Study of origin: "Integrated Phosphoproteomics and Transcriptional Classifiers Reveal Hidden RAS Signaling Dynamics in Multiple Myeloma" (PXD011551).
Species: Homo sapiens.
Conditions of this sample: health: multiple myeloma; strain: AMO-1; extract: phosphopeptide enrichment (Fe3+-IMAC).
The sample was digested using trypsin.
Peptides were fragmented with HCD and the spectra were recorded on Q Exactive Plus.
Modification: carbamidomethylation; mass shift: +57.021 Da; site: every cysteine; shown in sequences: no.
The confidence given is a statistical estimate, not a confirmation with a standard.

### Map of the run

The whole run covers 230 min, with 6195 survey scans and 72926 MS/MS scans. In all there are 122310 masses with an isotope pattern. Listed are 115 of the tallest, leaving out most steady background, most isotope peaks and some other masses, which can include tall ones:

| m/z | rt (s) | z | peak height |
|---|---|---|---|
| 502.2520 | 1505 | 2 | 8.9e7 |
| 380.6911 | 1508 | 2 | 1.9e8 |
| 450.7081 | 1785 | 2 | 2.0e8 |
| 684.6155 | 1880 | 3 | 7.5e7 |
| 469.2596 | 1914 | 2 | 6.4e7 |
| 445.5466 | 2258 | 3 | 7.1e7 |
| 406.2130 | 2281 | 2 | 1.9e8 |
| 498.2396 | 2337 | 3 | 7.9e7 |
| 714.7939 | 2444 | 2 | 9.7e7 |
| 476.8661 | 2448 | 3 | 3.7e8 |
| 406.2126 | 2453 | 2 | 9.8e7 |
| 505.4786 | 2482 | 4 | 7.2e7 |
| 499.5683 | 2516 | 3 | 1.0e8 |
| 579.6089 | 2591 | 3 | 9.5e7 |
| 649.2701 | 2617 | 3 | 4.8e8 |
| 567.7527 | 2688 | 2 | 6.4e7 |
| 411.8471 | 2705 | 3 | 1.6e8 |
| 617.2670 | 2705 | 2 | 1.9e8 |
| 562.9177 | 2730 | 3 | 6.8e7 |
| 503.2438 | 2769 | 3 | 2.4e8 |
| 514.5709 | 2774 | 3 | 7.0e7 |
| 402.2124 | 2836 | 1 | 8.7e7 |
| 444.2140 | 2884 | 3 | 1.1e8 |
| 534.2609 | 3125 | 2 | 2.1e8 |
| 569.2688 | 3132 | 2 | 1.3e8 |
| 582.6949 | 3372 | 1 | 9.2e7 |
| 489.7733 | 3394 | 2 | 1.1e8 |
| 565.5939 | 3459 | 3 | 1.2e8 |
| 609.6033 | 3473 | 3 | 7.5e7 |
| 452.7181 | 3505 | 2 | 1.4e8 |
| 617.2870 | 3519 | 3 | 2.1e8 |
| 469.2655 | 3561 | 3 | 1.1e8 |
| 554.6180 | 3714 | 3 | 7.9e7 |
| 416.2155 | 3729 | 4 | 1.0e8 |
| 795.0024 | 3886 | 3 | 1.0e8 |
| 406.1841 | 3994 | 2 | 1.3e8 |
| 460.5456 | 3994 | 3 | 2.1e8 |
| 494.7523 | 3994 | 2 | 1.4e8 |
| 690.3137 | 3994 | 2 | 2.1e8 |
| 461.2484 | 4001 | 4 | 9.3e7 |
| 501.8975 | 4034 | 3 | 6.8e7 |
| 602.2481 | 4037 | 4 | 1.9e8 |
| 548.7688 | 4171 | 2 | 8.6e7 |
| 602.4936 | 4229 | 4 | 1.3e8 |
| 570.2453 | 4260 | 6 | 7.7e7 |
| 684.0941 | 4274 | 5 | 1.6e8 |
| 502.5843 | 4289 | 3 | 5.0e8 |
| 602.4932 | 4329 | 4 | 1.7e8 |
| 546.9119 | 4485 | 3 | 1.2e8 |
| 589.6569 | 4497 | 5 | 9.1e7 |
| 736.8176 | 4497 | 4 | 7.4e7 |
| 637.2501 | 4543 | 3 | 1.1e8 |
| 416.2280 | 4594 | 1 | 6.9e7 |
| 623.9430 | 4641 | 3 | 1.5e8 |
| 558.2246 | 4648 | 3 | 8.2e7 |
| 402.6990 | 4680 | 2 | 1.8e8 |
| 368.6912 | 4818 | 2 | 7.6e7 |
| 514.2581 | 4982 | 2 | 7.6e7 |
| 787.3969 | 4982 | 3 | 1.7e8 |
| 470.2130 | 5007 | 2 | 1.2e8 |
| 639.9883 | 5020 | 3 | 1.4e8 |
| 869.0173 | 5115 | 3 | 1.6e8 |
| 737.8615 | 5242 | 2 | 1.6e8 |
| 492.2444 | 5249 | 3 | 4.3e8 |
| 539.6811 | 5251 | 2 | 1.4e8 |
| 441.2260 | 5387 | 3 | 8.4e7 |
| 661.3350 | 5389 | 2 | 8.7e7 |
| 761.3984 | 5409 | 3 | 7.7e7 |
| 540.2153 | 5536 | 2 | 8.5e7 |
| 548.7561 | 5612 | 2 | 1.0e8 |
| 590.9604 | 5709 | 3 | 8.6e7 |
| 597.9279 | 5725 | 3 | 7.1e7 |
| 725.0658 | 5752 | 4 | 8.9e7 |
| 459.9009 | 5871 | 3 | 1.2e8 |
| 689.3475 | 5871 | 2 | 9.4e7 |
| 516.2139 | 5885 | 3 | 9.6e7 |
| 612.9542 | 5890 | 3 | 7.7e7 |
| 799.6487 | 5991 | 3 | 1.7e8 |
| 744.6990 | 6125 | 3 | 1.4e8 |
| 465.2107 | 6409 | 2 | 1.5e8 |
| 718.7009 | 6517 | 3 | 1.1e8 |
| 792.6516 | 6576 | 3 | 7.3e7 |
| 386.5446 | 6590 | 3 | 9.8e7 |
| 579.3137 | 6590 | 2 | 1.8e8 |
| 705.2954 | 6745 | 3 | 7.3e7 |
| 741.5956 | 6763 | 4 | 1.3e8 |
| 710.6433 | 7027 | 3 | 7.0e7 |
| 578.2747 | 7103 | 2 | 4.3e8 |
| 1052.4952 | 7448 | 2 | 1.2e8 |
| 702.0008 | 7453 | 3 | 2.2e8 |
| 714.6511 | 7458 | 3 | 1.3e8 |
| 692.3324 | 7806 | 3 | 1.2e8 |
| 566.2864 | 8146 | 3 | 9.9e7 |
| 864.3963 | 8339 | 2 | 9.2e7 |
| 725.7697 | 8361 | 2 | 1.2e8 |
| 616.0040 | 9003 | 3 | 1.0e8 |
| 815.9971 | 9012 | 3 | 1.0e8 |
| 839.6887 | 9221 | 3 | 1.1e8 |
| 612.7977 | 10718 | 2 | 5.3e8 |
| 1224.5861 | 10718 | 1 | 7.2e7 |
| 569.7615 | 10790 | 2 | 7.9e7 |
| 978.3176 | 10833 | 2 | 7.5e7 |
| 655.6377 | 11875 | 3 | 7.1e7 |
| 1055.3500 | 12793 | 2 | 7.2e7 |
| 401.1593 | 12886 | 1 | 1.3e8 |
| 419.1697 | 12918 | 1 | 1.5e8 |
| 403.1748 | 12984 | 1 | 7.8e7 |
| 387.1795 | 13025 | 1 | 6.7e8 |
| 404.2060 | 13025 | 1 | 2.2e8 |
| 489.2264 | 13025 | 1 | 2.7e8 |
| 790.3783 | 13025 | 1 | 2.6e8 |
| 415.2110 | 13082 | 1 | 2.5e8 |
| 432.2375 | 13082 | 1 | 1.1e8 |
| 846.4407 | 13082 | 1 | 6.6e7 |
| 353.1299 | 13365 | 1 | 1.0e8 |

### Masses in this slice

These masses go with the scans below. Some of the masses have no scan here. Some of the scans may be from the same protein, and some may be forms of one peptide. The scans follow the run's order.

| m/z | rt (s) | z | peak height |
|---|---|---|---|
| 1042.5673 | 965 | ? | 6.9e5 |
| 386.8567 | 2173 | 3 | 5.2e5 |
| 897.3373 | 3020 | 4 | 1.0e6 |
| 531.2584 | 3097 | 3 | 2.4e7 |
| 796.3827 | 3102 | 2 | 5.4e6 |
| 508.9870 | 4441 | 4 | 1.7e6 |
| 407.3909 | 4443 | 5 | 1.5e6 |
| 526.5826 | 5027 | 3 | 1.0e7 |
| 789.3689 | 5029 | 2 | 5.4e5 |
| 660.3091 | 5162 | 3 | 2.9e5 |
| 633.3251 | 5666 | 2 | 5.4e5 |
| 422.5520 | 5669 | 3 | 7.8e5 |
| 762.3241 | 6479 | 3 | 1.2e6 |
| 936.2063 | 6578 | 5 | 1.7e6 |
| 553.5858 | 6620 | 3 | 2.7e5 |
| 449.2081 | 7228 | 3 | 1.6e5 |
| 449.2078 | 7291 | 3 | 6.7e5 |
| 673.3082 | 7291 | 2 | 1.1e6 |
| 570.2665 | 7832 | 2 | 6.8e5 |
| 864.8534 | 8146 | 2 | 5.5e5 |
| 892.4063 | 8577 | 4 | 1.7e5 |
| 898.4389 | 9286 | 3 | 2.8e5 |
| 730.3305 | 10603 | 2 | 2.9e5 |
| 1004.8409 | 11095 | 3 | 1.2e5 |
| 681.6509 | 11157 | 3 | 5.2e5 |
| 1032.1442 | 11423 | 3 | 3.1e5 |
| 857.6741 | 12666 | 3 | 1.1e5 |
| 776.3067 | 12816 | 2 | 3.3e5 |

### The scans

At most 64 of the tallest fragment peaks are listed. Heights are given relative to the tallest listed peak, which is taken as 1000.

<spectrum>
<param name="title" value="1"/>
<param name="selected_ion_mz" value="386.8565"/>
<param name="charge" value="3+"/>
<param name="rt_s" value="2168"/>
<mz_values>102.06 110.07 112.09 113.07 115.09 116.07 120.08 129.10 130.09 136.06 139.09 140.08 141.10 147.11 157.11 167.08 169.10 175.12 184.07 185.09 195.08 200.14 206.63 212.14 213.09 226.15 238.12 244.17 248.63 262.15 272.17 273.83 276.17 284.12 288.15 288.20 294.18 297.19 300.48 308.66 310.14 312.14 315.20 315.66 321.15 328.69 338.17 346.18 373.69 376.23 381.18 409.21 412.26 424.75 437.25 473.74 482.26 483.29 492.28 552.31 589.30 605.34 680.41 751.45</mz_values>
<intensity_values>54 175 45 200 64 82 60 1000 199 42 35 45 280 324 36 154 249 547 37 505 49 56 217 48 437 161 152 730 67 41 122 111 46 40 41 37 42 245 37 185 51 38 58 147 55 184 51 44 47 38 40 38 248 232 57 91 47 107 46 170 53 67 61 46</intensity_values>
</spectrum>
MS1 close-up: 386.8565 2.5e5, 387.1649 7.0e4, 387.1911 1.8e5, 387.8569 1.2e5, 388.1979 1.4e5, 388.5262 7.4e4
Annotation: y1 147.11, y2 244.17, y3 315.20, y4 412.26, y4++ 206.63, y5 483.29, y9++ 473.74, b2 213.09, b3 310.14, b4 381.18, y1-H2O 129.10, y1-NH3 130.09, y2-H2O 226.15, y3-H2O 297.19, y6-H3PO4 552.31, y7-H3PO4 680.41, y8-H3PO4 751.45, y8-H3PO4++ 376.23, y9-H3PO4++ 424.75, y10-H3PO4++ 482.26, b2-H2O 195.08, b8-H3PO4++ 373.69, b9-H3PO4++ 409.21, a2 185.09, internal PA-CO 141.10, internal PA 169.10, internal AK 200.14, internal DPA 284.12
Candidate peptides:
* PDPAKS[+79.9663]APAPK | very high, 99%
From: Histone H2B type 1-H (H2BC9, Q93079) (or a close relative)

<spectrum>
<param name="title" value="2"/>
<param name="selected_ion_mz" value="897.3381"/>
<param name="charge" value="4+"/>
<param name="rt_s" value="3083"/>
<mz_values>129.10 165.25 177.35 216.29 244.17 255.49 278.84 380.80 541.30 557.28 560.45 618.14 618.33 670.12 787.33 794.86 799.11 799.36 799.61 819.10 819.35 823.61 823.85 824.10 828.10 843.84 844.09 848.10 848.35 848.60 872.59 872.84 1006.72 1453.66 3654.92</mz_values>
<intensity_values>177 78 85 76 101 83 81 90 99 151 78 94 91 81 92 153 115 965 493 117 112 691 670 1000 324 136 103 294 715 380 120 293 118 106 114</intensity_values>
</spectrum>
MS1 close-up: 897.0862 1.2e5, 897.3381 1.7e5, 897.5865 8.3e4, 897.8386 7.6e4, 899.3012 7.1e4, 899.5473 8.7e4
Annotation: none
Candidate peptides: no reliable match

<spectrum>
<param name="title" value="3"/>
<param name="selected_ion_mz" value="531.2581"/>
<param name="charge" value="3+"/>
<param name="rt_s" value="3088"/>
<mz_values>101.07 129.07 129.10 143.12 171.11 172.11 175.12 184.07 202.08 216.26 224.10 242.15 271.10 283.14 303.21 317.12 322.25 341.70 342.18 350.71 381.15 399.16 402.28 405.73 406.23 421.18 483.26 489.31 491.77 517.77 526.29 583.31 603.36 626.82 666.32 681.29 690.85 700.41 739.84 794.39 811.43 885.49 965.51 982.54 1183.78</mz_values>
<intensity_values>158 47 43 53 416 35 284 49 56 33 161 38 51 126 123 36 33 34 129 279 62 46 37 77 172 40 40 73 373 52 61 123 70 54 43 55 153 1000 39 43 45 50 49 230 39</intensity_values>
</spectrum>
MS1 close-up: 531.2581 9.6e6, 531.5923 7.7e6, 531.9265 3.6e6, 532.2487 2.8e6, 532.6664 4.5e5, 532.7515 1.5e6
Annotation: y1 175.12, y2 303.21, y3 402.28, y4 489.31, y5 603.36, y6 700.41, y6++ 350.71, y8 885.49, y9 982.54, y9++ 491.77, y14++ 739.84, b2 171.11, b3 242.15, y6-H2O++ 341.70, y7-NH3 811.43, y7-H2O++ 405.73, y7-NH3++ 406.23, y9-NH3 965.51, y9-NH3++ 483.26, y10-H3PO4++ 526.29, y11-H3PO4++ 583.31, y12-H3PO4++ 626.82, y14-H3PO4++ 690.85, b8-H3PO4 666.32, b9-H3PO4 794.39, a2 143.12, internal GA 129.07, internal SN-H2O 184.07, internal SN 202.08, internal PGQ 283.14, Q immonium 101.07
Candidate peptides:
* LGASNS[+79.9663]PGQPNSVKR | very high, 99%
From: RNA-binding protein 25 (RBM25, P49756)

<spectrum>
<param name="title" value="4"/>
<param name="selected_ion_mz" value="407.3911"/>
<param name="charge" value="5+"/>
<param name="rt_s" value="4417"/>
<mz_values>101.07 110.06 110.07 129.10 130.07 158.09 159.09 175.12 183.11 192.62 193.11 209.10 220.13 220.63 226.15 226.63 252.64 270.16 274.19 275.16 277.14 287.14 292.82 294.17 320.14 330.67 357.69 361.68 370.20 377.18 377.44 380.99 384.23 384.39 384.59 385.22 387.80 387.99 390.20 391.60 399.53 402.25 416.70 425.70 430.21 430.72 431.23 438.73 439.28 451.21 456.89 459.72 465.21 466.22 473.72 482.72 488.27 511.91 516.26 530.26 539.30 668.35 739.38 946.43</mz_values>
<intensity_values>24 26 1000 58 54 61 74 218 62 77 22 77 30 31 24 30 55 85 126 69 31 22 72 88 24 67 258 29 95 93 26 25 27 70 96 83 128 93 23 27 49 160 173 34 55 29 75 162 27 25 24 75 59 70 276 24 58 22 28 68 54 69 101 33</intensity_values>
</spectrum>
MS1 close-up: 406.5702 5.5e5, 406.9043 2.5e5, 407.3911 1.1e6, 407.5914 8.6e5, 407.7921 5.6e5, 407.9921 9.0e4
Annotation: y1 175.12, y2 274.19, y3 402.25, y4 539.30, y4++ 270.16, y5 668.35, y6 739.38, y6++ 370.20, y7++ 438.73, y7+++ 292.82, b2 294.17, y1-NH3 158.09, y3-H2O 384.23, y3-NH3 385.22, y3-NH3++ 193.11, y6-NH3++ 361.68, y7-NH3++ 430.21, b2-NH3 277.14, b5-H3PO4++ 330.67, b7-H3PO4++ 416.70, b8-H3PO4 946.43, b8-H3PO4++ 473.72, b9-H3PO4++ 530.26, precursor-H3PO4^5 387.80, internal HA 209.10, Q immonium 101.07, H immonium 110.07, W immonium 159.09, precursor-H3PO4^5 13C 387.99
Candidate peptides:
* HRWPT[+79.9663]GDNIHAEHQVR | very high, 99%
From: Pumilio homolog 1 (PUM1, Q14671)

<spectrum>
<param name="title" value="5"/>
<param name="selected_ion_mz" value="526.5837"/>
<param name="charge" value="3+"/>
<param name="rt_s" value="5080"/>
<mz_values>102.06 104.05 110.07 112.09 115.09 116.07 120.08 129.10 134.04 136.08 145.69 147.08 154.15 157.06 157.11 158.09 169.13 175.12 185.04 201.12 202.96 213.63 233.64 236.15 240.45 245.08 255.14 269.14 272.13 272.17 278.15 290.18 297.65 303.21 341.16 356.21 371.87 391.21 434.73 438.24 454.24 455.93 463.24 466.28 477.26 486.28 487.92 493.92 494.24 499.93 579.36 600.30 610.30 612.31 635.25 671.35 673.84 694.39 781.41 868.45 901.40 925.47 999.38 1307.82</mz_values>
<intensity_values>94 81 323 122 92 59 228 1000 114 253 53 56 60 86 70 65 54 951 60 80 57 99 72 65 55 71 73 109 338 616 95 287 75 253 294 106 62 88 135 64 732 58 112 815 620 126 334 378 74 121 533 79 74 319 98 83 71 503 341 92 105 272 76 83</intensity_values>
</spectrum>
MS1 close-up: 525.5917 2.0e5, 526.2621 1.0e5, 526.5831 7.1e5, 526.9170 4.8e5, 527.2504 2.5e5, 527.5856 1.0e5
Annotation: y1 175.12, y2 303.21, y3 466.28, y3++ 233.64, y4 579.36, y4++ 290.18, y5 694.39, y6 781.41, y6++ 391.21, y7 868.45, y7++ 434.73, y8 925.47, y8++ 463.24, b2 272.13, b9 999.38, y1-H2O 157.11, y1-NH3 158.09, b3-H3PO4 341.16, b4-H3PO4 454.24, b5-H2O 635.25, b5-H3PO4++ 278.15, b6-H3PO4 612.31, b9-H3PO4 901.40, precursor-H3PO4+++ 493.92, R-NH3 immonium 112.09, Y immonium 136.08
Candidate peptides:
* RDS[+79.9663]LTGSSDLYKR | very high, 99%
From: Pumilio homolog 1 (PUM1, Q14671)

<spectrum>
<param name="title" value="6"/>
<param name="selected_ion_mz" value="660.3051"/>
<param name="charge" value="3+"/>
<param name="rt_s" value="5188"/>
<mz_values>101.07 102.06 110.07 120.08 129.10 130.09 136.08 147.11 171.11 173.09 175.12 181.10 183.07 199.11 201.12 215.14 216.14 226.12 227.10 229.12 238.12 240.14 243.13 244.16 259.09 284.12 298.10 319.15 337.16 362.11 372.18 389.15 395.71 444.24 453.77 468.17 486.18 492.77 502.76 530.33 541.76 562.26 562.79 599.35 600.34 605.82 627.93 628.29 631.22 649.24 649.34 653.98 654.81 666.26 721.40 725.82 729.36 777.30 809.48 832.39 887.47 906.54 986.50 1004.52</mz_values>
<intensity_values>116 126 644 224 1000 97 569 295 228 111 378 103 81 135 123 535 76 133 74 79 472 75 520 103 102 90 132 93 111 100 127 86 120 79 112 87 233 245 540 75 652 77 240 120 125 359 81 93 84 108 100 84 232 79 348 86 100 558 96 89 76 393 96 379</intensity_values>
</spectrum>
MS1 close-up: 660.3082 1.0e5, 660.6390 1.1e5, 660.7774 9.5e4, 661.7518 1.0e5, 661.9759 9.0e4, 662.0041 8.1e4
Annotation: y1 147.11, y5 530.33, y9 1004.52, y9++ 502.76, b2 298.10, b4 486.18, b5 649.24, b6 777.30, b6++ 389.15, y1-H2O 129.10, y1-NH3 130.09, y6-H3PO4 599.35, y8-H3PO4 809.48, y9-H3PO4 906.54, y9-H2O 986.50, y9-H3PO4++ 453.77, b4-H2O 468.17, b5-H2O 631.22, Q immonium 101.07, H immonium 110.07, Y immonium 136.08
Candidate peptides:
* HCSTYQPTPPLS[+79.9663]PASKK | high, 90%
From: Sentrin-specific protease 6 (SENP6, Q9GZR1)

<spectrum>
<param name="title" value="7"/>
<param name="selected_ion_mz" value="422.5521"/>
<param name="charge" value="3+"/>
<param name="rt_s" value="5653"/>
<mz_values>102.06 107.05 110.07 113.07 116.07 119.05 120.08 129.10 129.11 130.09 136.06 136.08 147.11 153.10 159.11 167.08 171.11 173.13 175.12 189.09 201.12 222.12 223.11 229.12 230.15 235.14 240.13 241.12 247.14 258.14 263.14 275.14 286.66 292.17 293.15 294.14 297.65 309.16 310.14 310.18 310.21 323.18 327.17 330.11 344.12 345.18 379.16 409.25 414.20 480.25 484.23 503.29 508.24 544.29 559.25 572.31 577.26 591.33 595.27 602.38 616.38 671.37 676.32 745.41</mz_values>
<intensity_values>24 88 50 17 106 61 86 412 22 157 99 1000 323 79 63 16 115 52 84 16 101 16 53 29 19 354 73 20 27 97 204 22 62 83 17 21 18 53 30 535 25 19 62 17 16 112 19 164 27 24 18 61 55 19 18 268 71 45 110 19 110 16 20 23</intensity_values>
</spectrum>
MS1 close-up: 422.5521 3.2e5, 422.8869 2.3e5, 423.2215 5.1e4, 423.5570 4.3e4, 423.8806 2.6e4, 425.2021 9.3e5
Annotation: y1 147.11, y2 310.18, y3 409.25, y4 572.31, y4++ 286.66, y5 671.37, b2 258.14, b3 345.18, b4 508.24, b5 595.27, y1-H2O 129.10, y1-NH3 130.09, y2-H2O 292.17, y2-NH3 293.15, b2-H2O 240.13, b2-NH3 241.12, b3-H2O 327.17, b5-H2O 577.26, a2 230.15, internal VY-CO 235.14, internal VY 263.14, E immonium 102.06, Y immonium 136.08
Candidate peptides:
* KESYSVYVYK | very high, 99%
From: Histone H2B type 1-H (H2BC9, Q93079) (or a close relative)

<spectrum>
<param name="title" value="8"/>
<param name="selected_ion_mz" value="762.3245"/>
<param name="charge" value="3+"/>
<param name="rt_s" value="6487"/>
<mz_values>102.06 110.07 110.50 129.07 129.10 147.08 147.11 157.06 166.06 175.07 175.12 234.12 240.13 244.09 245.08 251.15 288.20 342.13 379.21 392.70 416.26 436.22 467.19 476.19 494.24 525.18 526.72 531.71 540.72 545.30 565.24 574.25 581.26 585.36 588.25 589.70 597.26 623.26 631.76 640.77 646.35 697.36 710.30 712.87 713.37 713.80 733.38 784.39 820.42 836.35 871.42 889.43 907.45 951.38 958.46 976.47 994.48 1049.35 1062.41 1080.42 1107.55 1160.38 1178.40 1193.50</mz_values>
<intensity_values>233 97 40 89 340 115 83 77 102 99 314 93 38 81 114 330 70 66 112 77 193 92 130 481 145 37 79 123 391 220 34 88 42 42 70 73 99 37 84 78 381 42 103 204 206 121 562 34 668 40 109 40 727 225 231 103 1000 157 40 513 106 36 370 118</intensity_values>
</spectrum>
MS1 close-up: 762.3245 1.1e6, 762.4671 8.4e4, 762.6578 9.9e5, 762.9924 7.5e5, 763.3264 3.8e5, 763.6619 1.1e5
Annotation: y1 175.12, y2 288.20, y3 416.26, y4 545.30, y5 646.35, y6 733.38, y7 820.42, y8 907.45, y9 994.48, y10 1107.55, b2 251.15, b3 379.21, b4 494.24, b5 581.26, b6 710.30, b9 1049.35, b9++ 525.18, b10 1178.40, b10++ 589.70, y8-H2O 889.43, y9-H2O 976.47, b8-H3PO4 836.35, b9-H3PO4 951.38, b9-H3PO4++ 476.19, b10-H3PO4 1080.42, b10-H2O 1160.38, b10-H3PO4++ 540.72, b11-H3PO4 1193.50, b11-H3PO4++ 597.26, b12-H3PO4++ 640.77, internal SS-CO 147.08, internal SS-H2O 157.06, internal SS 175.07, internal QD 244.09, internal DE 245.08, E immonium 102.06, H immonium 110.07
Candidate peptides:
* IHQDSES[+79.9663]GDELSSSSTEQIR | very high, 98%
From: Rho GTPase-activating protein 12 (ARHGAP12, Q8IWW6)

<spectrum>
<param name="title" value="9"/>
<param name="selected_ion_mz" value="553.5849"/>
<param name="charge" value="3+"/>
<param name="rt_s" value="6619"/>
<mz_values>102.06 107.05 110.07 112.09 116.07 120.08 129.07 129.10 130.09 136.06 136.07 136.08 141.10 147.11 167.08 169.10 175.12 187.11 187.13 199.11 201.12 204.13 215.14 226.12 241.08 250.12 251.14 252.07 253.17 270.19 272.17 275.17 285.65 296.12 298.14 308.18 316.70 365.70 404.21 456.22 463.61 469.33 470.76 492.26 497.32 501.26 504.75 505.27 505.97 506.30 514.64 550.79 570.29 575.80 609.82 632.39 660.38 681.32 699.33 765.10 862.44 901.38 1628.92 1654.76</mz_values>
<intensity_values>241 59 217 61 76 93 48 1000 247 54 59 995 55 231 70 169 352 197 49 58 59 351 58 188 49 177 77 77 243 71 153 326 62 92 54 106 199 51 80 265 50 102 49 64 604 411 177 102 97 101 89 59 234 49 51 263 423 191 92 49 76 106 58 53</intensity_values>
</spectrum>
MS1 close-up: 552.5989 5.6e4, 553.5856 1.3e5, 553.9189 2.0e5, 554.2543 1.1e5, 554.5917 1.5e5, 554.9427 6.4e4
Annotation: y1 147.11, y2 204.13, y3 275.17, y4 404.21, y5 501.26, y5++ 251.14, b2 270.19, b4 497.32, b5 660.38, b7 862.44, y1-H2O 129.10, y1-NH3 130.09, y2-NH3 187.11, y6-H3PO4 570.29, y6-H3PO4++ 285.65, y7-H3PO4 699.33, y9-H3PO4 901.38, b2-NH3 253.17, b6-NH3++ 365.70, a4 469.33, a5 632.39, internal AG 129.07, internal PEA 298.14, E immonium 102.06, R-NH3 immonium 112.09, Y immonium 136.08
Candidate peptides:
* IRLNYSDES[+79.9663]PEAGK | very high, 99%
From: Sentrin-specific protease 6 (SENP6, Q9GZR1)

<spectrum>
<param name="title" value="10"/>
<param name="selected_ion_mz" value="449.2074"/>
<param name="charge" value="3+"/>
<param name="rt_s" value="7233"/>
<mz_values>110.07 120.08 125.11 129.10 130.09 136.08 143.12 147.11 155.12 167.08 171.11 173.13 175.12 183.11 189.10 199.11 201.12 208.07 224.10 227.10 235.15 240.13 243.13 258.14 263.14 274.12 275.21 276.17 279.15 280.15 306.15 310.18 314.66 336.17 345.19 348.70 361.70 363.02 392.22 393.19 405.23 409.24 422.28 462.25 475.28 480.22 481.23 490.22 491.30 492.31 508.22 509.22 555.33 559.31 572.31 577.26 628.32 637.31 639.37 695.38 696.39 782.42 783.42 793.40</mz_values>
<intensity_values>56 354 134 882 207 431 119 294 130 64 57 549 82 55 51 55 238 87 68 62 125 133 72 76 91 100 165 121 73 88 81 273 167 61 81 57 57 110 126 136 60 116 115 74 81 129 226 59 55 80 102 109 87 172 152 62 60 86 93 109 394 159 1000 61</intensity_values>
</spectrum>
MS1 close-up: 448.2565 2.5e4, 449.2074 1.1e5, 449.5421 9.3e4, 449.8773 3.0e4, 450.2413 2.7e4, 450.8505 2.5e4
Against scan 7, this peptide measures about 79.97 Da heavier. Shared peaks include that scan's b2, y1, y2, y3 and y4.
Annotation: y1 147.11, y2 310.18, y3 409.24, y4 572.31, b2 258.14, y1-H2O 129.10, y1-NH3 130.09, y3-NH3 392.22, b2-H2O 240.13, b5-H3PO4 577.26, Y immonium 136.08
Candidate peptides:
* KESYS[+79.9663]VYVYK | low, 55%
* KES[+79.9663]YSVYVYK | very low, 35%
* KESY[+79.9663]SVYVYK | very low, 5%
From: Histone H2B type 1-H (H2BC9, Q93079) (or a close relative)

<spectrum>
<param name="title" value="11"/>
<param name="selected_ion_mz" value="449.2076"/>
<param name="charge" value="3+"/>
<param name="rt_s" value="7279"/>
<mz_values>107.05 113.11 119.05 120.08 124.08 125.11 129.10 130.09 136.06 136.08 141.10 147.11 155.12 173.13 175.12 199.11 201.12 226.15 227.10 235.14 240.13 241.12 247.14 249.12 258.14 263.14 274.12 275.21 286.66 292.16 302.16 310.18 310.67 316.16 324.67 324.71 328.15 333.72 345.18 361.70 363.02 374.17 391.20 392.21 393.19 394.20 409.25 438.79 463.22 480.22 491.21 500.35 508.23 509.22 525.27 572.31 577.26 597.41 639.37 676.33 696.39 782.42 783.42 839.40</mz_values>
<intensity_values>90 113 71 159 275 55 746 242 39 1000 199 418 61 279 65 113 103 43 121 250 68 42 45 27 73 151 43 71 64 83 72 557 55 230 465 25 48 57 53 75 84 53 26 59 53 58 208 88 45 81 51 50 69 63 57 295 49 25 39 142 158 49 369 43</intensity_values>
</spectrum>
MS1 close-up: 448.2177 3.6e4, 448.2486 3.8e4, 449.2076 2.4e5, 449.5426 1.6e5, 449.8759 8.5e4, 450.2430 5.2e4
Compared with scan 7, this peptide measures about 79.97 Da heavier. Shared peaks include that scan's b2, y1, y2, y3, y4 and y4++.
Annotation: y1 147.11, y2 310.18, y3 409.25, y4 572.31, y4++ 286.66, b2 258.14, y1-H2O 129.10, y1-NH3 130.09, y2-H2O 292.16, y3-NH3 392.21, b2-H2O 240.13, b2-NH3 241.12, b3-NH3 328.15, b4-NH3 491.21, b5-H3PO4 577.26, b6-H3PO4 676.33, b7-H3PO4 839.40, Y immonium 136.08
Candidate peptides:
* KESYS[+79.9663]VYVYK | high, 95%
From: Histone H2B type 1-H (H2BC9, Q93079) (or a close relative)

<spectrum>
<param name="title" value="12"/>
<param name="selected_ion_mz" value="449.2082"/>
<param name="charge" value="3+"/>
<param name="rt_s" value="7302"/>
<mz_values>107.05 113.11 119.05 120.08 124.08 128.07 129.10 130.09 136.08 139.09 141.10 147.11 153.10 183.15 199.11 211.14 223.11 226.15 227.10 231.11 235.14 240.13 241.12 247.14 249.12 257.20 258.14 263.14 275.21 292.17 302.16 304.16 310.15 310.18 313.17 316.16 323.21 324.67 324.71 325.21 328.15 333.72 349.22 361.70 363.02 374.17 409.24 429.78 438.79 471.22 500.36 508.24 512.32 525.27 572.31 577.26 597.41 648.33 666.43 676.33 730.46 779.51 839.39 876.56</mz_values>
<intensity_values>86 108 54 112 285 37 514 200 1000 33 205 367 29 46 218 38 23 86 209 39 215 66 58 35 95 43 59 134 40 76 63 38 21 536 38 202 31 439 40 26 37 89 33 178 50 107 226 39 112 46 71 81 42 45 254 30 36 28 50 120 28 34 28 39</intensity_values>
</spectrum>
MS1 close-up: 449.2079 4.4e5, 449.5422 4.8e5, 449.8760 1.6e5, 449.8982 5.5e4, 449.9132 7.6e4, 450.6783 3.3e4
Same precursor as scan 11 and at about the same time. Recurring here: that scan's b2, y1, y2, y3 and y4.
Annotation: y1 147.11, y2 310.18, y3 409.24, y4 572.31, b2 258.14, b4 508.24, y1-H2O 129.10, y1-NH3 130.09, y2-H2O 292.17, b2-H2O 240.13, b2-NH3 241.12, b3-NH3 328.15, b5-H3PO4 577.26, b6-H3PO4 676.33, b7-H3PO4 839.39, Y immonium 136.08
Candidate peptides:
* KESYS[+79.9663]VYVYK | very high, 98%
From: Histone H2B type 1-H (H2BC9, Q93079) (or a close relative)

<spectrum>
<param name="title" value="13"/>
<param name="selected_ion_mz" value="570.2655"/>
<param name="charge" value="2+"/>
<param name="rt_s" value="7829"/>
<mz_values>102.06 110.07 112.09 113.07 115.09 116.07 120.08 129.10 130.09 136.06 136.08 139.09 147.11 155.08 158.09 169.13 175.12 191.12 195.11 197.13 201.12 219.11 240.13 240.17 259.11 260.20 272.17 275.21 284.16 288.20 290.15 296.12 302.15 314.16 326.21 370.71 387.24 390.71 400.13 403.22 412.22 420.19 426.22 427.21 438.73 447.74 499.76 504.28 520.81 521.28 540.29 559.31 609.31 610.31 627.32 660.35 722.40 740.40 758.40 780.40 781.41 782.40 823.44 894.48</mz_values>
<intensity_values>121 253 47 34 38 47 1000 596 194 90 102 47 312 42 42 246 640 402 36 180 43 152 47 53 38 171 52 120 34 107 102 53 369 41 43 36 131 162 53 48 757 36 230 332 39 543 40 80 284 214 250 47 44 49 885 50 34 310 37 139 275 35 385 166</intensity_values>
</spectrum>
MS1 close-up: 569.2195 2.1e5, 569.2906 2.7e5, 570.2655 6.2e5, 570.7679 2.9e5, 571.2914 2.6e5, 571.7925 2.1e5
Annotation: y1 175.12, y2 290.15, y3 427.21, y4 540.29, y5 627.32, y5++ 314.16, y6 740.40, y6++ 370.71, b2 219.11, b3 400.13, y1-NH3 158.09, y5-H2O 609.31, y5-NH3 610.31, y6-H2O 722.40, y7-H3PO4 823.44, y7-H3PO4++ 412.22, y8-H3PO4 894.48, y8-H3PO4++ 447.74, b3-H3PO4 302.15, a2 191.12, precursor-H3PO4++ 521.28, internal LS 201.12, H immonium 110.07, R-NH3 immonium 112.09, F immonium 120.08
Candidate peptides:
* FAT[+79.9663]LSLHDR | very high, 99%
From: WD repeat-containing protein 20 (WDR20, Q8TBZ3)

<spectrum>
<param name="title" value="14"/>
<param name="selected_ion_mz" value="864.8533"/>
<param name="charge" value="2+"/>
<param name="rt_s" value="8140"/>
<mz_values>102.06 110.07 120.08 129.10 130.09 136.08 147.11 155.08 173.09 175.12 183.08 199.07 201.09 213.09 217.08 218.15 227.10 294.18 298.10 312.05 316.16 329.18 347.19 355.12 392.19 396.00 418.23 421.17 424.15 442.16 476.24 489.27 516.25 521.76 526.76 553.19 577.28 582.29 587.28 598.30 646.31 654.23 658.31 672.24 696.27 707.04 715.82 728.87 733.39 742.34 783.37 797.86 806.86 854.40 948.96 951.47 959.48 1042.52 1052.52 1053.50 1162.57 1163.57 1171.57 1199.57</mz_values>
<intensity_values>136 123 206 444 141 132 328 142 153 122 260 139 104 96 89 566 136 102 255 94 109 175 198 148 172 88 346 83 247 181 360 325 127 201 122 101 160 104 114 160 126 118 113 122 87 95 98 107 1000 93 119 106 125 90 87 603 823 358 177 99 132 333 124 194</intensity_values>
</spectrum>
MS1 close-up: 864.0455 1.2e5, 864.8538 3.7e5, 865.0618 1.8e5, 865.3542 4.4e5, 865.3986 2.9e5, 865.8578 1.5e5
Annotation: y1 147.11, y2 218.15, y3 347.19, y4 418.23, y5 489.27, y7 733.39, y9 959.48, b2 201.09, y1-H2O 129.10, y1-NH3 130.09, y3-H2O 329.18, y10-H3PO4 1042.52, y10-H3PO4++ 521.76, y11-H3PO4 1171.57, y13-H3PO4++ 658.31, y14-H3PO4++ 715.82, b2-H2O 183.08, b3-H2O 298.10, b4-H2O 355.12, b5-H2O 442.16, b7-H3PO4 672.24, a1 102.06, a2 173.09, internal SE-H2O 199.07, internal SE 217.08, internal PE 227.10, internal PFA 316.16, internal PFAAE 516.25, internal PFAAEA 587.28, F immonium 120.08
Candidate peptides:
* EADGSET[+79.9663]PEPFAAEAK | very high, 99%
From: Staphylococcal nuclease domain-containing protein 1 (SND1, Q7KZF4)

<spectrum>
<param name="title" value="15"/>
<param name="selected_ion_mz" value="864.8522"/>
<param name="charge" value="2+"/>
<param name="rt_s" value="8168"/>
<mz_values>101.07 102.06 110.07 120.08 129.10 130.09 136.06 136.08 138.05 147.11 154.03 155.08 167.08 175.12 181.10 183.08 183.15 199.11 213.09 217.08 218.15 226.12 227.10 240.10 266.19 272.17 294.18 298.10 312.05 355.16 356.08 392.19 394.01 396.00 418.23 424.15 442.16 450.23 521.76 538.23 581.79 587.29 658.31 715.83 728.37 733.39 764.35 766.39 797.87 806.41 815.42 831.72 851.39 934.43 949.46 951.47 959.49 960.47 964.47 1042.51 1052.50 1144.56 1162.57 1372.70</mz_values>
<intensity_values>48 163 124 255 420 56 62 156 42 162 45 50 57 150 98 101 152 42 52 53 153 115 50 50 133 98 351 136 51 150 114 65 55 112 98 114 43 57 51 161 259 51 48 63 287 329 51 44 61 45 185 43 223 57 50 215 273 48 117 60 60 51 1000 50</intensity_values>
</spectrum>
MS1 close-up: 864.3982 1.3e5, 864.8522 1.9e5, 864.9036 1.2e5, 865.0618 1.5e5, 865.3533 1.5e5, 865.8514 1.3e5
The same precursor as scan 14 and at about the same time. The peaks in common include that scan's y1, y2, y4, y7 and y9.
Annotation: y1 147.11, y2 218.15, y4 418.23, y7 733.39, y9 959.49, y1-H2O 129.10, y1-NH3 130.09, y10-H3PO4 1042.51, y10-H3PO4++ 521.76, y13-H3PO4++ 658.31, y14-H3PO4++ 715.83, b2-H2O 183.08, b3-H2O 298.10, b5-H2O 442.16, a1 102.06, internal PFAAEA 587.29, F immonium 120.08
Candidate peptides:
* EADGSET[+79.9663]PEPFAAEAK | high, 95%
From: Staphylococcal nuclease domain-containing protein 1 (SND1, Q7KZF4)

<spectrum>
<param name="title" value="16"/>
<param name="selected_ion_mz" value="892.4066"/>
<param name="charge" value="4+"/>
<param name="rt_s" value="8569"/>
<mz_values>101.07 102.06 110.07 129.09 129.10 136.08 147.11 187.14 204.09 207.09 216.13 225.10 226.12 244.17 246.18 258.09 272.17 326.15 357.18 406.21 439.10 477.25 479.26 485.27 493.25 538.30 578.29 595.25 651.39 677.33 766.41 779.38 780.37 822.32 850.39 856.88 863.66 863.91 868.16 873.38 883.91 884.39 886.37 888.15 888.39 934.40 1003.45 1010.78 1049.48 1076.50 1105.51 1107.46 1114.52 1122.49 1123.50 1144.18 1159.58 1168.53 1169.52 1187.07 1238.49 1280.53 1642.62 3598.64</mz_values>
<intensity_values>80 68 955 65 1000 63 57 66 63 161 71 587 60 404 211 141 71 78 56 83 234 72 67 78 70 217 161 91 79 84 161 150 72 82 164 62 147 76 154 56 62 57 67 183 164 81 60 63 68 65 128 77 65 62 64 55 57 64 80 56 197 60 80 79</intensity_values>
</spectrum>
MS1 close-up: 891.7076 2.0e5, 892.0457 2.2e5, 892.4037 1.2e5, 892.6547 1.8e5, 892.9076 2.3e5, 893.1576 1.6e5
Annotation: y1 147.11, y2 244.17, y5 595.25, y11 1238.49, y20++ 1107.46, y25+++ 934.40, b2 225.10, b3 326.15, b5 538.30, b6 651.39, b7 766.41, b12++ 677.33, y1-H2O 129.10, b2-H2O 207.09, precursor-NH3++++ 888.15, internal SK 216.13, internal PC 258.09, internal SPTA 357.18, internal PTASK 485.27, E immonium 102.06, H immonium 110.07, precursor-NH3++++ 13C 888.39
Candidate peptides:
* HSTIVLDTNDKESPTASKPCFPENESSPSS[+79.9663]PK | moderate, 65%
* HSTIVLDTNDKESPTASKPCFPENESSPS[+79.9663]SPK | very low, 15%
* HSTIVLDTNDKESPTASKPCFPENESS[+79.9663]PSSPK | very low, 5%
From: Rho GTPase-activating protein 12 (ARHGAP12, Q8IWW6)

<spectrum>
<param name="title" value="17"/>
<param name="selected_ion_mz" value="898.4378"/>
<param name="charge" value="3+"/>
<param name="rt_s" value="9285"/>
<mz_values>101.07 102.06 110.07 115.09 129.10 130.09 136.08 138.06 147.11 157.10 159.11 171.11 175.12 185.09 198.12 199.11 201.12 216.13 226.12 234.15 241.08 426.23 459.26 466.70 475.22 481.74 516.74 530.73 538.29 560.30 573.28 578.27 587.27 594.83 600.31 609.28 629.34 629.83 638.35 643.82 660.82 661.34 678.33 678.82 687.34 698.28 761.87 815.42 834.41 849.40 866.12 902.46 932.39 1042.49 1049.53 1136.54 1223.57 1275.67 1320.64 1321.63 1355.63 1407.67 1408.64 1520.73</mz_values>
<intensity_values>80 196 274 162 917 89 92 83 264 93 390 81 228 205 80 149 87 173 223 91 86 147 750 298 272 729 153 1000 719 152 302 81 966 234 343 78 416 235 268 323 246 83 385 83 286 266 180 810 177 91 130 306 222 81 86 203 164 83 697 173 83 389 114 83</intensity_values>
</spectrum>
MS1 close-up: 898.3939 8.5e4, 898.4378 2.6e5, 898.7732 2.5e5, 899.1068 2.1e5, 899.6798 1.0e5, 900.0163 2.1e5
Annotation: y1 147.11, y4 459.26, y5 560.30, y8 815.42, y9 902.46, y10 1049.53, y11 1136.54, y12 1223.57, y13 1320.64, y13++ 660.82, y14 1407.67, b6 698.28, b8 932.39, b8++ 466.70, b9++ 530.73, b10++ 587.27, b11++ 643.82, b12++ 687.34, y1-H2O 129.10, y1-NH3 130.09, b6-H3PO4 600.31, b8-H3PO4 834.41, b9-H3PO4++ 481.74, b10-H3PO4++ 538.29, b10-H2O++ 578.27, b11-H3PO4++ 594.83, b12-H3PO4 1275.67, b12-H2O 1355.63, b12-H3PO4++ 638.35, b12-H2O++ 678.33, b12-NH3++ 678.82, internal SP-CO 157.10, internal TP-CO 171.11, internal SP 185.09, internal TP 199.11, internal LS 201.12, Q immonium 101.07, H immonium 110.07
Candidate peptides:
* S[+79.9663]VSTRSPHQLLSPSSFSPSATPSQK | low, 60%
* SVSTRS[+79.9663]PHQLLSPSSFSPSATPSQK | very low, 20%
* SVS[+79.9663]TRSPHQLLSPSSFSPSATPSQK | very low, 10%
* SVST[+79.9663]RSPHQLLSPSSFSPSATPSQK | very low, 5%
From: DNA polymerase alpha subunit B (POLA2, Q14181)

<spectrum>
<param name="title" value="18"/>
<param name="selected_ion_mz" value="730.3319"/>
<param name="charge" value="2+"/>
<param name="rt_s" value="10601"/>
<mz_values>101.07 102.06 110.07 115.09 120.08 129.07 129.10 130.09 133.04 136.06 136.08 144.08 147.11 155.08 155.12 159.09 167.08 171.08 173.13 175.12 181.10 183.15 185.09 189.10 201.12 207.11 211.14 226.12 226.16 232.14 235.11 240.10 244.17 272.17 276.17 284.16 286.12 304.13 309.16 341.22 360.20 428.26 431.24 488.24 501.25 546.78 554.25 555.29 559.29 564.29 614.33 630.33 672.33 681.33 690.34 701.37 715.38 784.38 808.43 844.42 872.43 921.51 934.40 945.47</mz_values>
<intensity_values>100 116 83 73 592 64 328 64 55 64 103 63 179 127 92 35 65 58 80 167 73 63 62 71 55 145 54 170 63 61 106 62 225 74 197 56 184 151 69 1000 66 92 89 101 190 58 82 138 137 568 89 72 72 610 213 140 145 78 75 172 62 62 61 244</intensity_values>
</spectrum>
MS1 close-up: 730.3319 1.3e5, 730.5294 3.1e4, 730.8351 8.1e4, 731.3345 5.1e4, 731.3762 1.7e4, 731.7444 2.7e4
Annotation: y1 147.11, y2 244.17, y3 341.22, y4 501.25, y5 614.33, y6 715.38, y7 844.42, y8 945.47, b2 235.11, y1-H2O 129.10, y1-NH3 130.09, y2-H2O 226.16, y10-H3PO4++ 564.29, b3-H3PO4 304.13, a2 207.11, E immonium 102.06, F immonium 120.08, C(cam) immonium 133.04
Candidate peptides:
* FSS[+79.9663]LTETLCPPK | high, 95%
From: LysM and putative peptidoglycan-binding domain-containing protein 3 (LYSMD3, Q7Z3D4)

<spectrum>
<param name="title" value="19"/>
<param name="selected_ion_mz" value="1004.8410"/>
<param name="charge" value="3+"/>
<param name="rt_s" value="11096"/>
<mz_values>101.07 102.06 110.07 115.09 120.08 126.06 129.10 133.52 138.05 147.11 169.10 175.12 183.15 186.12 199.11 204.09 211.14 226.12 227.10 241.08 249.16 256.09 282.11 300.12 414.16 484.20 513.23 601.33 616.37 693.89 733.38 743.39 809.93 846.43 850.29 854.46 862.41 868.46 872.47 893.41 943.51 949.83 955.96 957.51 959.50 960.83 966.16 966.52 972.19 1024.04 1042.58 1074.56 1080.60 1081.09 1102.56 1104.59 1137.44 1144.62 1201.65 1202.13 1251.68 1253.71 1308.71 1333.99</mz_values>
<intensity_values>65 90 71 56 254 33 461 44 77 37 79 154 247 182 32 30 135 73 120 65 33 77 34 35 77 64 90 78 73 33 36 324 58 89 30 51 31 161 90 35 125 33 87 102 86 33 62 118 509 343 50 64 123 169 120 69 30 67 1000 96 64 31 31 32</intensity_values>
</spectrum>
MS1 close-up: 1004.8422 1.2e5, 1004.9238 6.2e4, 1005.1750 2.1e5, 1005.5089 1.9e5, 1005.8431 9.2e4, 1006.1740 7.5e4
Annotation: y1 175.12, y6 616.37, y11 1104.59, y12 1201.65, y12++ 601.33, y14++ 693.89, y17++ 854.46, y20++ 1024.04, y21++ 1080.60, y22++ 1144.62, y19-H2O++ 966.52, b3-H3PO4 300.12, b4-H3PO4 414.16, b5-H3PO4 513.23, b8-H3PO4 868.46, precursor-H3PO4+++ 972.19, internal LP-CO 183.15, internal GK 186.12, internal PE-CO 199.11, internal LP 211.14, internal PE 227.10, Q immonium 101.07, E immonium 102.06, F immonium 120.08
Candidate peptides:
* S[+79.9663]TENVNKLPELSSFGKPSSSVQGTGLIR | moderate, 75%
* ST[+79.9663]ENVNKLPELSSFGKPSSSVQGTGLIR | very low, 15%
From: Rho GTPase-activating protein 12 (ARHGAP12, Q8IWW6)

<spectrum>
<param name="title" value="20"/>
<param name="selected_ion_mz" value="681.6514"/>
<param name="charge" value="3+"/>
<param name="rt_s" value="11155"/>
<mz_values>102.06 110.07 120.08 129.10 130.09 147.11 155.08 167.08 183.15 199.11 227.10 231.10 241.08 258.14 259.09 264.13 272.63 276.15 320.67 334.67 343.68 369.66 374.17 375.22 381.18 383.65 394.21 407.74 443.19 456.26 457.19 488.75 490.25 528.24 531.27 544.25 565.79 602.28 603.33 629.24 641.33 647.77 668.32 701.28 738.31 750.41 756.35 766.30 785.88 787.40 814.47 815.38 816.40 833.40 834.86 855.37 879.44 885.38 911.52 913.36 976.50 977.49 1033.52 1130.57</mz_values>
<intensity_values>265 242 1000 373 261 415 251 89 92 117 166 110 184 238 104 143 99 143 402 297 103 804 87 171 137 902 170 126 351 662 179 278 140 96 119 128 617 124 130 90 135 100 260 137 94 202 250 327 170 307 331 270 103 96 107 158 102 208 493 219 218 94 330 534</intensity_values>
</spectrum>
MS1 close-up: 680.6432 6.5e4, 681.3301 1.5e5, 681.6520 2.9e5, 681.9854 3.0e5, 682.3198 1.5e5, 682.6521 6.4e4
Annotation: y1 147.11, y2 276.15, y3 375.22, y4 490.25, y5 603.33, y6 750.41, y7 879.44, y8 976.50, y8++ 488.75, y9 1033.52, y10 1130.57, y10++ 565.79, b5 629.24, b6 766.30, b6++ 383.65, b7 913.36, b7++ 457.19, b14++ 834.86, y1-H2O 129.10, y1-NH3 130.09, y2-H2O 258.14, b5-H3PO4 531.27, b6-H3PO4 668.32, b6-H3PO4++ 334.67, b14-H3PO4++ 785.88, a7 885.38, internal PG 155.08, internal PE-CO 199.11, internal PE 227.10, internal PEF 374.17, internal PGPE 381.18, internal PGPEF 528.24, internal PEFLD 602.28, internal PGPEFL 641.33, E immonium 102.06, H immonium 110.07, F immonium 120.08
Candidate peptides:
* TRS[+79.9663]FGHFPGPEFLDVEK | moderate, 65%
* T[+79.9663]RSFGHFPGPEFLDVEK | very low, 35%
From: Rho GTPase-activating protein 12 (ARHGAP12, Q8IWW6)

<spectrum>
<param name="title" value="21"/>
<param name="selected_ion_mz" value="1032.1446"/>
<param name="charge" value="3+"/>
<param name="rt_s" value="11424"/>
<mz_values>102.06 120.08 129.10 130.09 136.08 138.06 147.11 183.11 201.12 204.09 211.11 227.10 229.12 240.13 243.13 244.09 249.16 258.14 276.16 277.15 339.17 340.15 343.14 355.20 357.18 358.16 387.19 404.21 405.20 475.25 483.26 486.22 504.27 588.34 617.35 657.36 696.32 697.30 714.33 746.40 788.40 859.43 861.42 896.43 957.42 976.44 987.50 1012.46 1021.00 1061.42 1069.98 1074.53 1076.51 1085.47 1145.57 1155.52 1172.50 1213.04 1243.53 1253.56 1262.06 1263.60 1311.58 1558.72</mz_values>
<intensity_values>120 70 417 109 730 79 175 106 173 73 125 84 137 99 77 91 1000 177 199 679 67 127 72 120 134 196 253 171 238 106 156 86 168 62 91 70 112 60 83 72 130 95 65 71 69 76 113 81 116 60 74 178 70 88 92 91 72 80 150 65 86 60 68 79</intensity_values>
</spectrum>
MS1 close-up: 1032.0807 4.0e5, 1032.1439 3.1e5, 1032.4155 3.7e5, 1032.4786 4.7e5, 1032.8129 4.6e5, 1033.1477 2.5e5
Annotation: y1 147.11, y2 276.16, y4 404.21, y5 475.25, y6 588.34, y11 1085.47, y12 1172.50, y13 1243.53, y21++ 1069.98, b2 229.12, b3 358.16, b6 714.33, y1-H2O 129.10, y1-NH3 130.09, y2-H2O 258.14, y4-NH3 387.19, y7-H3PO4 657.36, y8-H3PO4 788.40, y9-H3PO4 859.43, y11-H3PO4 987.50, y12-H3PO4 1074.53, y13-H3PO4 1145.57, y17-H3PO4 1558.72, y20-H2O++ 1012.46, y21-H3PO4++ 1021.00, y25-H3PO4++ 1263.60, b2-H2O 211.11, b3-H2O 340.15, b6-H2O 696.32, b6-NH3 697.30, a1 102.06, a2 201.12, internal EP 227.10, internal EL 243.13, internal NE 244.09, internal ELN-H2O 339.17, internal PMN 343.14, internal PEK 355.20, internal ELN 357.18, internal PEKQ 483.26, internal ELNE 486.22
Candidate peptides:
* EVELNELEPEKQPMNAASGAAMS[+79.9663]LAGAEK | very high, 99%
From: Amino acid transporter heavy chain SLC3A2 (SLC3A2, P08195)

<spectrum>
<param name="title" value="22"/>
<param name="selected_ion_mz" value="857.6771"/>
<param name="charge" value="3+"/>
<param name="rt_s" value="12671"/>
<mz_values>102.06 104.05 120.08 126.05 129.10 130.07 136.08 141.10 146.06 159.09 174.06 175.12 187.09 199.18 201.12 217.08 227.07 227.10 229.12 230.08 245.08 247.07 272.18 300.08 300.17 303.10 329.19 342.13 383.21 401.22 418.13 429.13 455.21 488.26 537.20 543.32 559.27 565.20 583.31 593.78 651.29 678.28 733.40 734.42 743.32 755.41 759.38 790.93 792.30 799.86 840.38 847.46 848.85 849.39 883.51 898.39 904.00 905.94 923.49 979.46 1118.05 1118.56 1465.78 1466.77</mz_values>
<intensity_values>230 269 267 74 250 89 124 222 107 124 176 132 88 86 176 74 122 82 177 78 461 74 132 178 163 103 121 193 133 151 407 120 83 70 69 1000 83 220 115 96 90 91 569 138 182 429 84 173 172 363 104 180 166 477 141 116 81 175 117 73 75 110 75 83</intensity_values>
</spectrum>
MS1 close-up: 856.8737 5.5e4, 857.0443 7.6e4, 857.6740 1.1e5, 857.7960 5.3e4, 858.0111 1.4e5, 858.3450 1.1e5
Annotation: y1 175.12, y3 329.19, y12++ 559.27, b1 174.06, b2 303.10, b3 418.13, b4 565.20, b5 678.28, y13-H3PO4++ 593.78, y14-H3PO4++ 651.29, y16-H3PO4++ 792.30, y17-H3PO4++ 848.85, y18-H3PO4++ 898.39, a1 146.06, a4 537.20, E immonium 102.06, M immonium 104.05, F immonium 120.08
Candidate peptides:
* [+42.0106]-MEDFIVIS[+79.9663]DDS[+79.9663]GSESSGGARPGR | high, 85%
* [+42.0106]-MEDFIVIS[+79.9663]DDSGSES[+79.9663]SGGARPGR | very low, 5%
From: Isoform 3 of SUMO-interacting motif-containing protein 1 (SIMC1, Q8NDZ2-3) (or a close relative)

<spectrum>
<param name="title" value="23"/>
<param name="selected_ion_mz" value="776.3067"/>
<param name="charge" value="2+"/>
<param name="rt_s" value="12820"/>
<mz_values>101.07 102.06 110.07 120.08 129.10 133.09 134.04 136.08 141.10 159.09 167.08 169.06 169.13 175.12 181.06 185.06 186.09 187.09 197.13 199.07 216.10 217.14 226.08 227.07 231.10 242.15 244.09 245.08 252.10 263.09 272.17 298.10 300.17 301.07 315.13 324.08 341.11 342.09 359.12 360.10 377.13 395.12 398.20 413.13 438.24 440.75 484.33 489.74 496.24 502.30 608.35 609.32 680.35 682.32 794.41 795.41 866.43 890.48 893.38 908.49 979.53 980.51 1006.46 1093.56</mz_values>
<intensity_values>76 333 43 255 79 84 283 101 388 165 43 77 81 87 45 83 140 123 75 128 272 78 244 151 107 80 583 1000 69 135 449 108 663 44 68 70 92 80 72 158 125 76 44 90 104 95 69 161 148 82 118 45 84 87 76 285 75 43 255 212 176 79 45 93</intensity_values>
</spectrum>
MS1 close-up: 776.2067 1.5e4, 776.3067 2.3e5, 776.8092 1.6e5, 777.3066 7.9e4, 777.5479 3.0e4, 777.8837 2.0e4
Annotation: y1 134.04, y2 263.09, y3 377.13, b2 300.17, y2-H2O 245.08, y3-H2O 359.12, y3-NH3 360.10, b7-H3PO4 893.38, b8-H3PO4 1006.46, a2 272.17, internal ANE 315.13, E immonium 102.06, W immonium 159.09
Candidate peptides:
* IWLS[+79.9663]TET[+79.9663]LANED | low, 50%
* IWLST[+79.9663]ET[+79.9663]LANED | very low, 30%
* IWLS[+79.9663]T[+79.9663]ETLANED | very low, 15%
From: Myotubularin-related protein 10 (MTMR10, Q9NXD2)

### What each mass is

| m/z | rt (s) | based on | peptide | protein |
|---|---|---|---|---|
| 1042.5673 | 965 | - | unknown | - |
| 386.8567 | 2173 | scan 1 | PDPAKS[+79.9663]APAPK | H2BC9 (or a close relative) |
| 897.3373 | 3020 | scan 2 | unknown | - |
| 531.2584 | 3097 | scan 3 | LGASNS[+79.9663]PGQPNSVKR | RBM25 |
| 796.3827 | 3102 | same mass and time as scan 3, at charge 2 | LGASNS[+79.9663]PGQPNSVKR | RBM25 |
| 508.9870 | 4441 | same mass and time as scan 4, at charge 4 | HRWPT[+79.9663]GDNIHAEHQVR | PUM1 |
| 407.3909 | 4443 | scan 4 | HRWPT[+79.9663]GDNIHAEHQVR | PUM1 |
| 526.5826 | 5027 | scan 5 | RDS[+79.9663]LTGSSDLYKR | PUM1 |
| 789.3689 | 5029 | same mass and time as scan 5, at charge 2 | RDS[+79.9663]LTGSSDLYKR | PUM1 |
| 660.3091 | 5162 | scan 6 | HCSTYQPTPPLS[+79.9663]PASKK | SENP6 |
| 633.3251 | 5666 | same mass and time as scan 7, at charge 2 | KESYSVYVYK | H2BC9 (or a close relative) |
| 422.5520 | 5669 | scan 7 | KESYSVYVYK | H2BC9 (or a close relative) |
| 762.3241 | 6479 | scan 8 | IHQDSES[+79.9663]GDELSSSSTEQIR | ARHGAP12 |
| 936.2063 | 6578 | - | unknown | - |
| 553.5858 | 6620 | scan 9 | IRLNYSDES[+79.9663]PEAGK | SENP6 |
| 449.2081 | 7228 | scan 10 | KESYS[+79.9663]VYVYK (site uncertain) | H2BC9 (or a close relative) |
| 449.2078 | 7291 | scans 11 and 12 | KESYS[+79.9663]VYVYK | H2BC9 (or a close relative) |
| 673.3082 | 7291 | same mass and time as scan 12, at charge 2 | KESYS[+79.9663]VYVYK | H2BC9 (or a close relative) |
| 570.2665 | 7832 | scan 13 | FAT[+79.9663]LSLHDR | WDR20 |
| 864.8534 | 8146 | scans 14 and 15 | EADGSET[+79.9663]PEPFAAEAK | SND1 |
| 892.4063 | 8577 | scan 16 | HSTIVLDTNDKESPTASKPCFPENESSPSS[+79.9663]PK (site uncertain) | ARHGAP12 |
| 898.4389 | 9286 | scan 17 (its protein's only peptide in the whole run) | S[+79.9663]VSTRSPHQLLSPSSFSPSATPSQK (site uncertain) | POLA2 (rests on one peptide) |
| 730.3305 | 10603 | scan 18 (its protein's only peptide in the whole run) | FSS[+79.9663]LTETLCPPK | LYSMD3 (rests on one peptide) |
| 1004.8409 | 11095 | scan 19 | S[+79.9663]TENVNKLPELSSFGKPSSSVQGTGLIR (site uncertain) | ARHGAP12 |
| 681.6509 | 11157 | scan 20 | TRS[+79.9663]FGHFPGPEFLDVEK (site uncertain) | ARHGAP12 |
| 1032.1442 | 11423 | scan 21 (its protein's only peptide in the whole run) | EVELNELEPEKQPMNAASGAAMS[+79.9663]LAGAEK | SLC3A2 (rests on one peptide) |
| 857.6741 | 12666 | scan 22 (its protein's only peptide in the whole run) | [+42.0106]-MEDFIVIS[+79.9663]DDS[+79.9663]GSESSGGARPGR (site uncertain) | SIMC1 (or a close relative) (rests on one peptide) |
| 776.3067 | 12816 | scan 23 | IWLS[+79.9663]TET[+79.9663]LANED (site uncertain) | MTMR10 |

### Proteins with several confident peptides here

- Scans 1, 7, 10, 11 and 12: 2 peptides of Histone H2B type 1-H (H2BC9, Q93079). These scans cover residues 2-12 and 35-44 of its 126 residues. Each could also come from a close relative.
- Scans 4 and 5: 2 peptides of Pumilio homolog 1 (PUM1, Q14671). These scans cover residues 108-123 and 707-719 of its 1186 residues.
- Scans 6 and 9: 2 peptides of Sentrin-specific protease 6 (SENP6, Q9GZR1). These scans cover residues 210-226 and 911-924 of its 1112 residues.
- Scans 8, 16, 19 and 20: 4 peptides of Rho GTPase-activating protein 12 (ARHGAP12, Q8IWW6). These scans cover residues 103-130, 174-190, 209-228 and 422-453 of its 846 residues.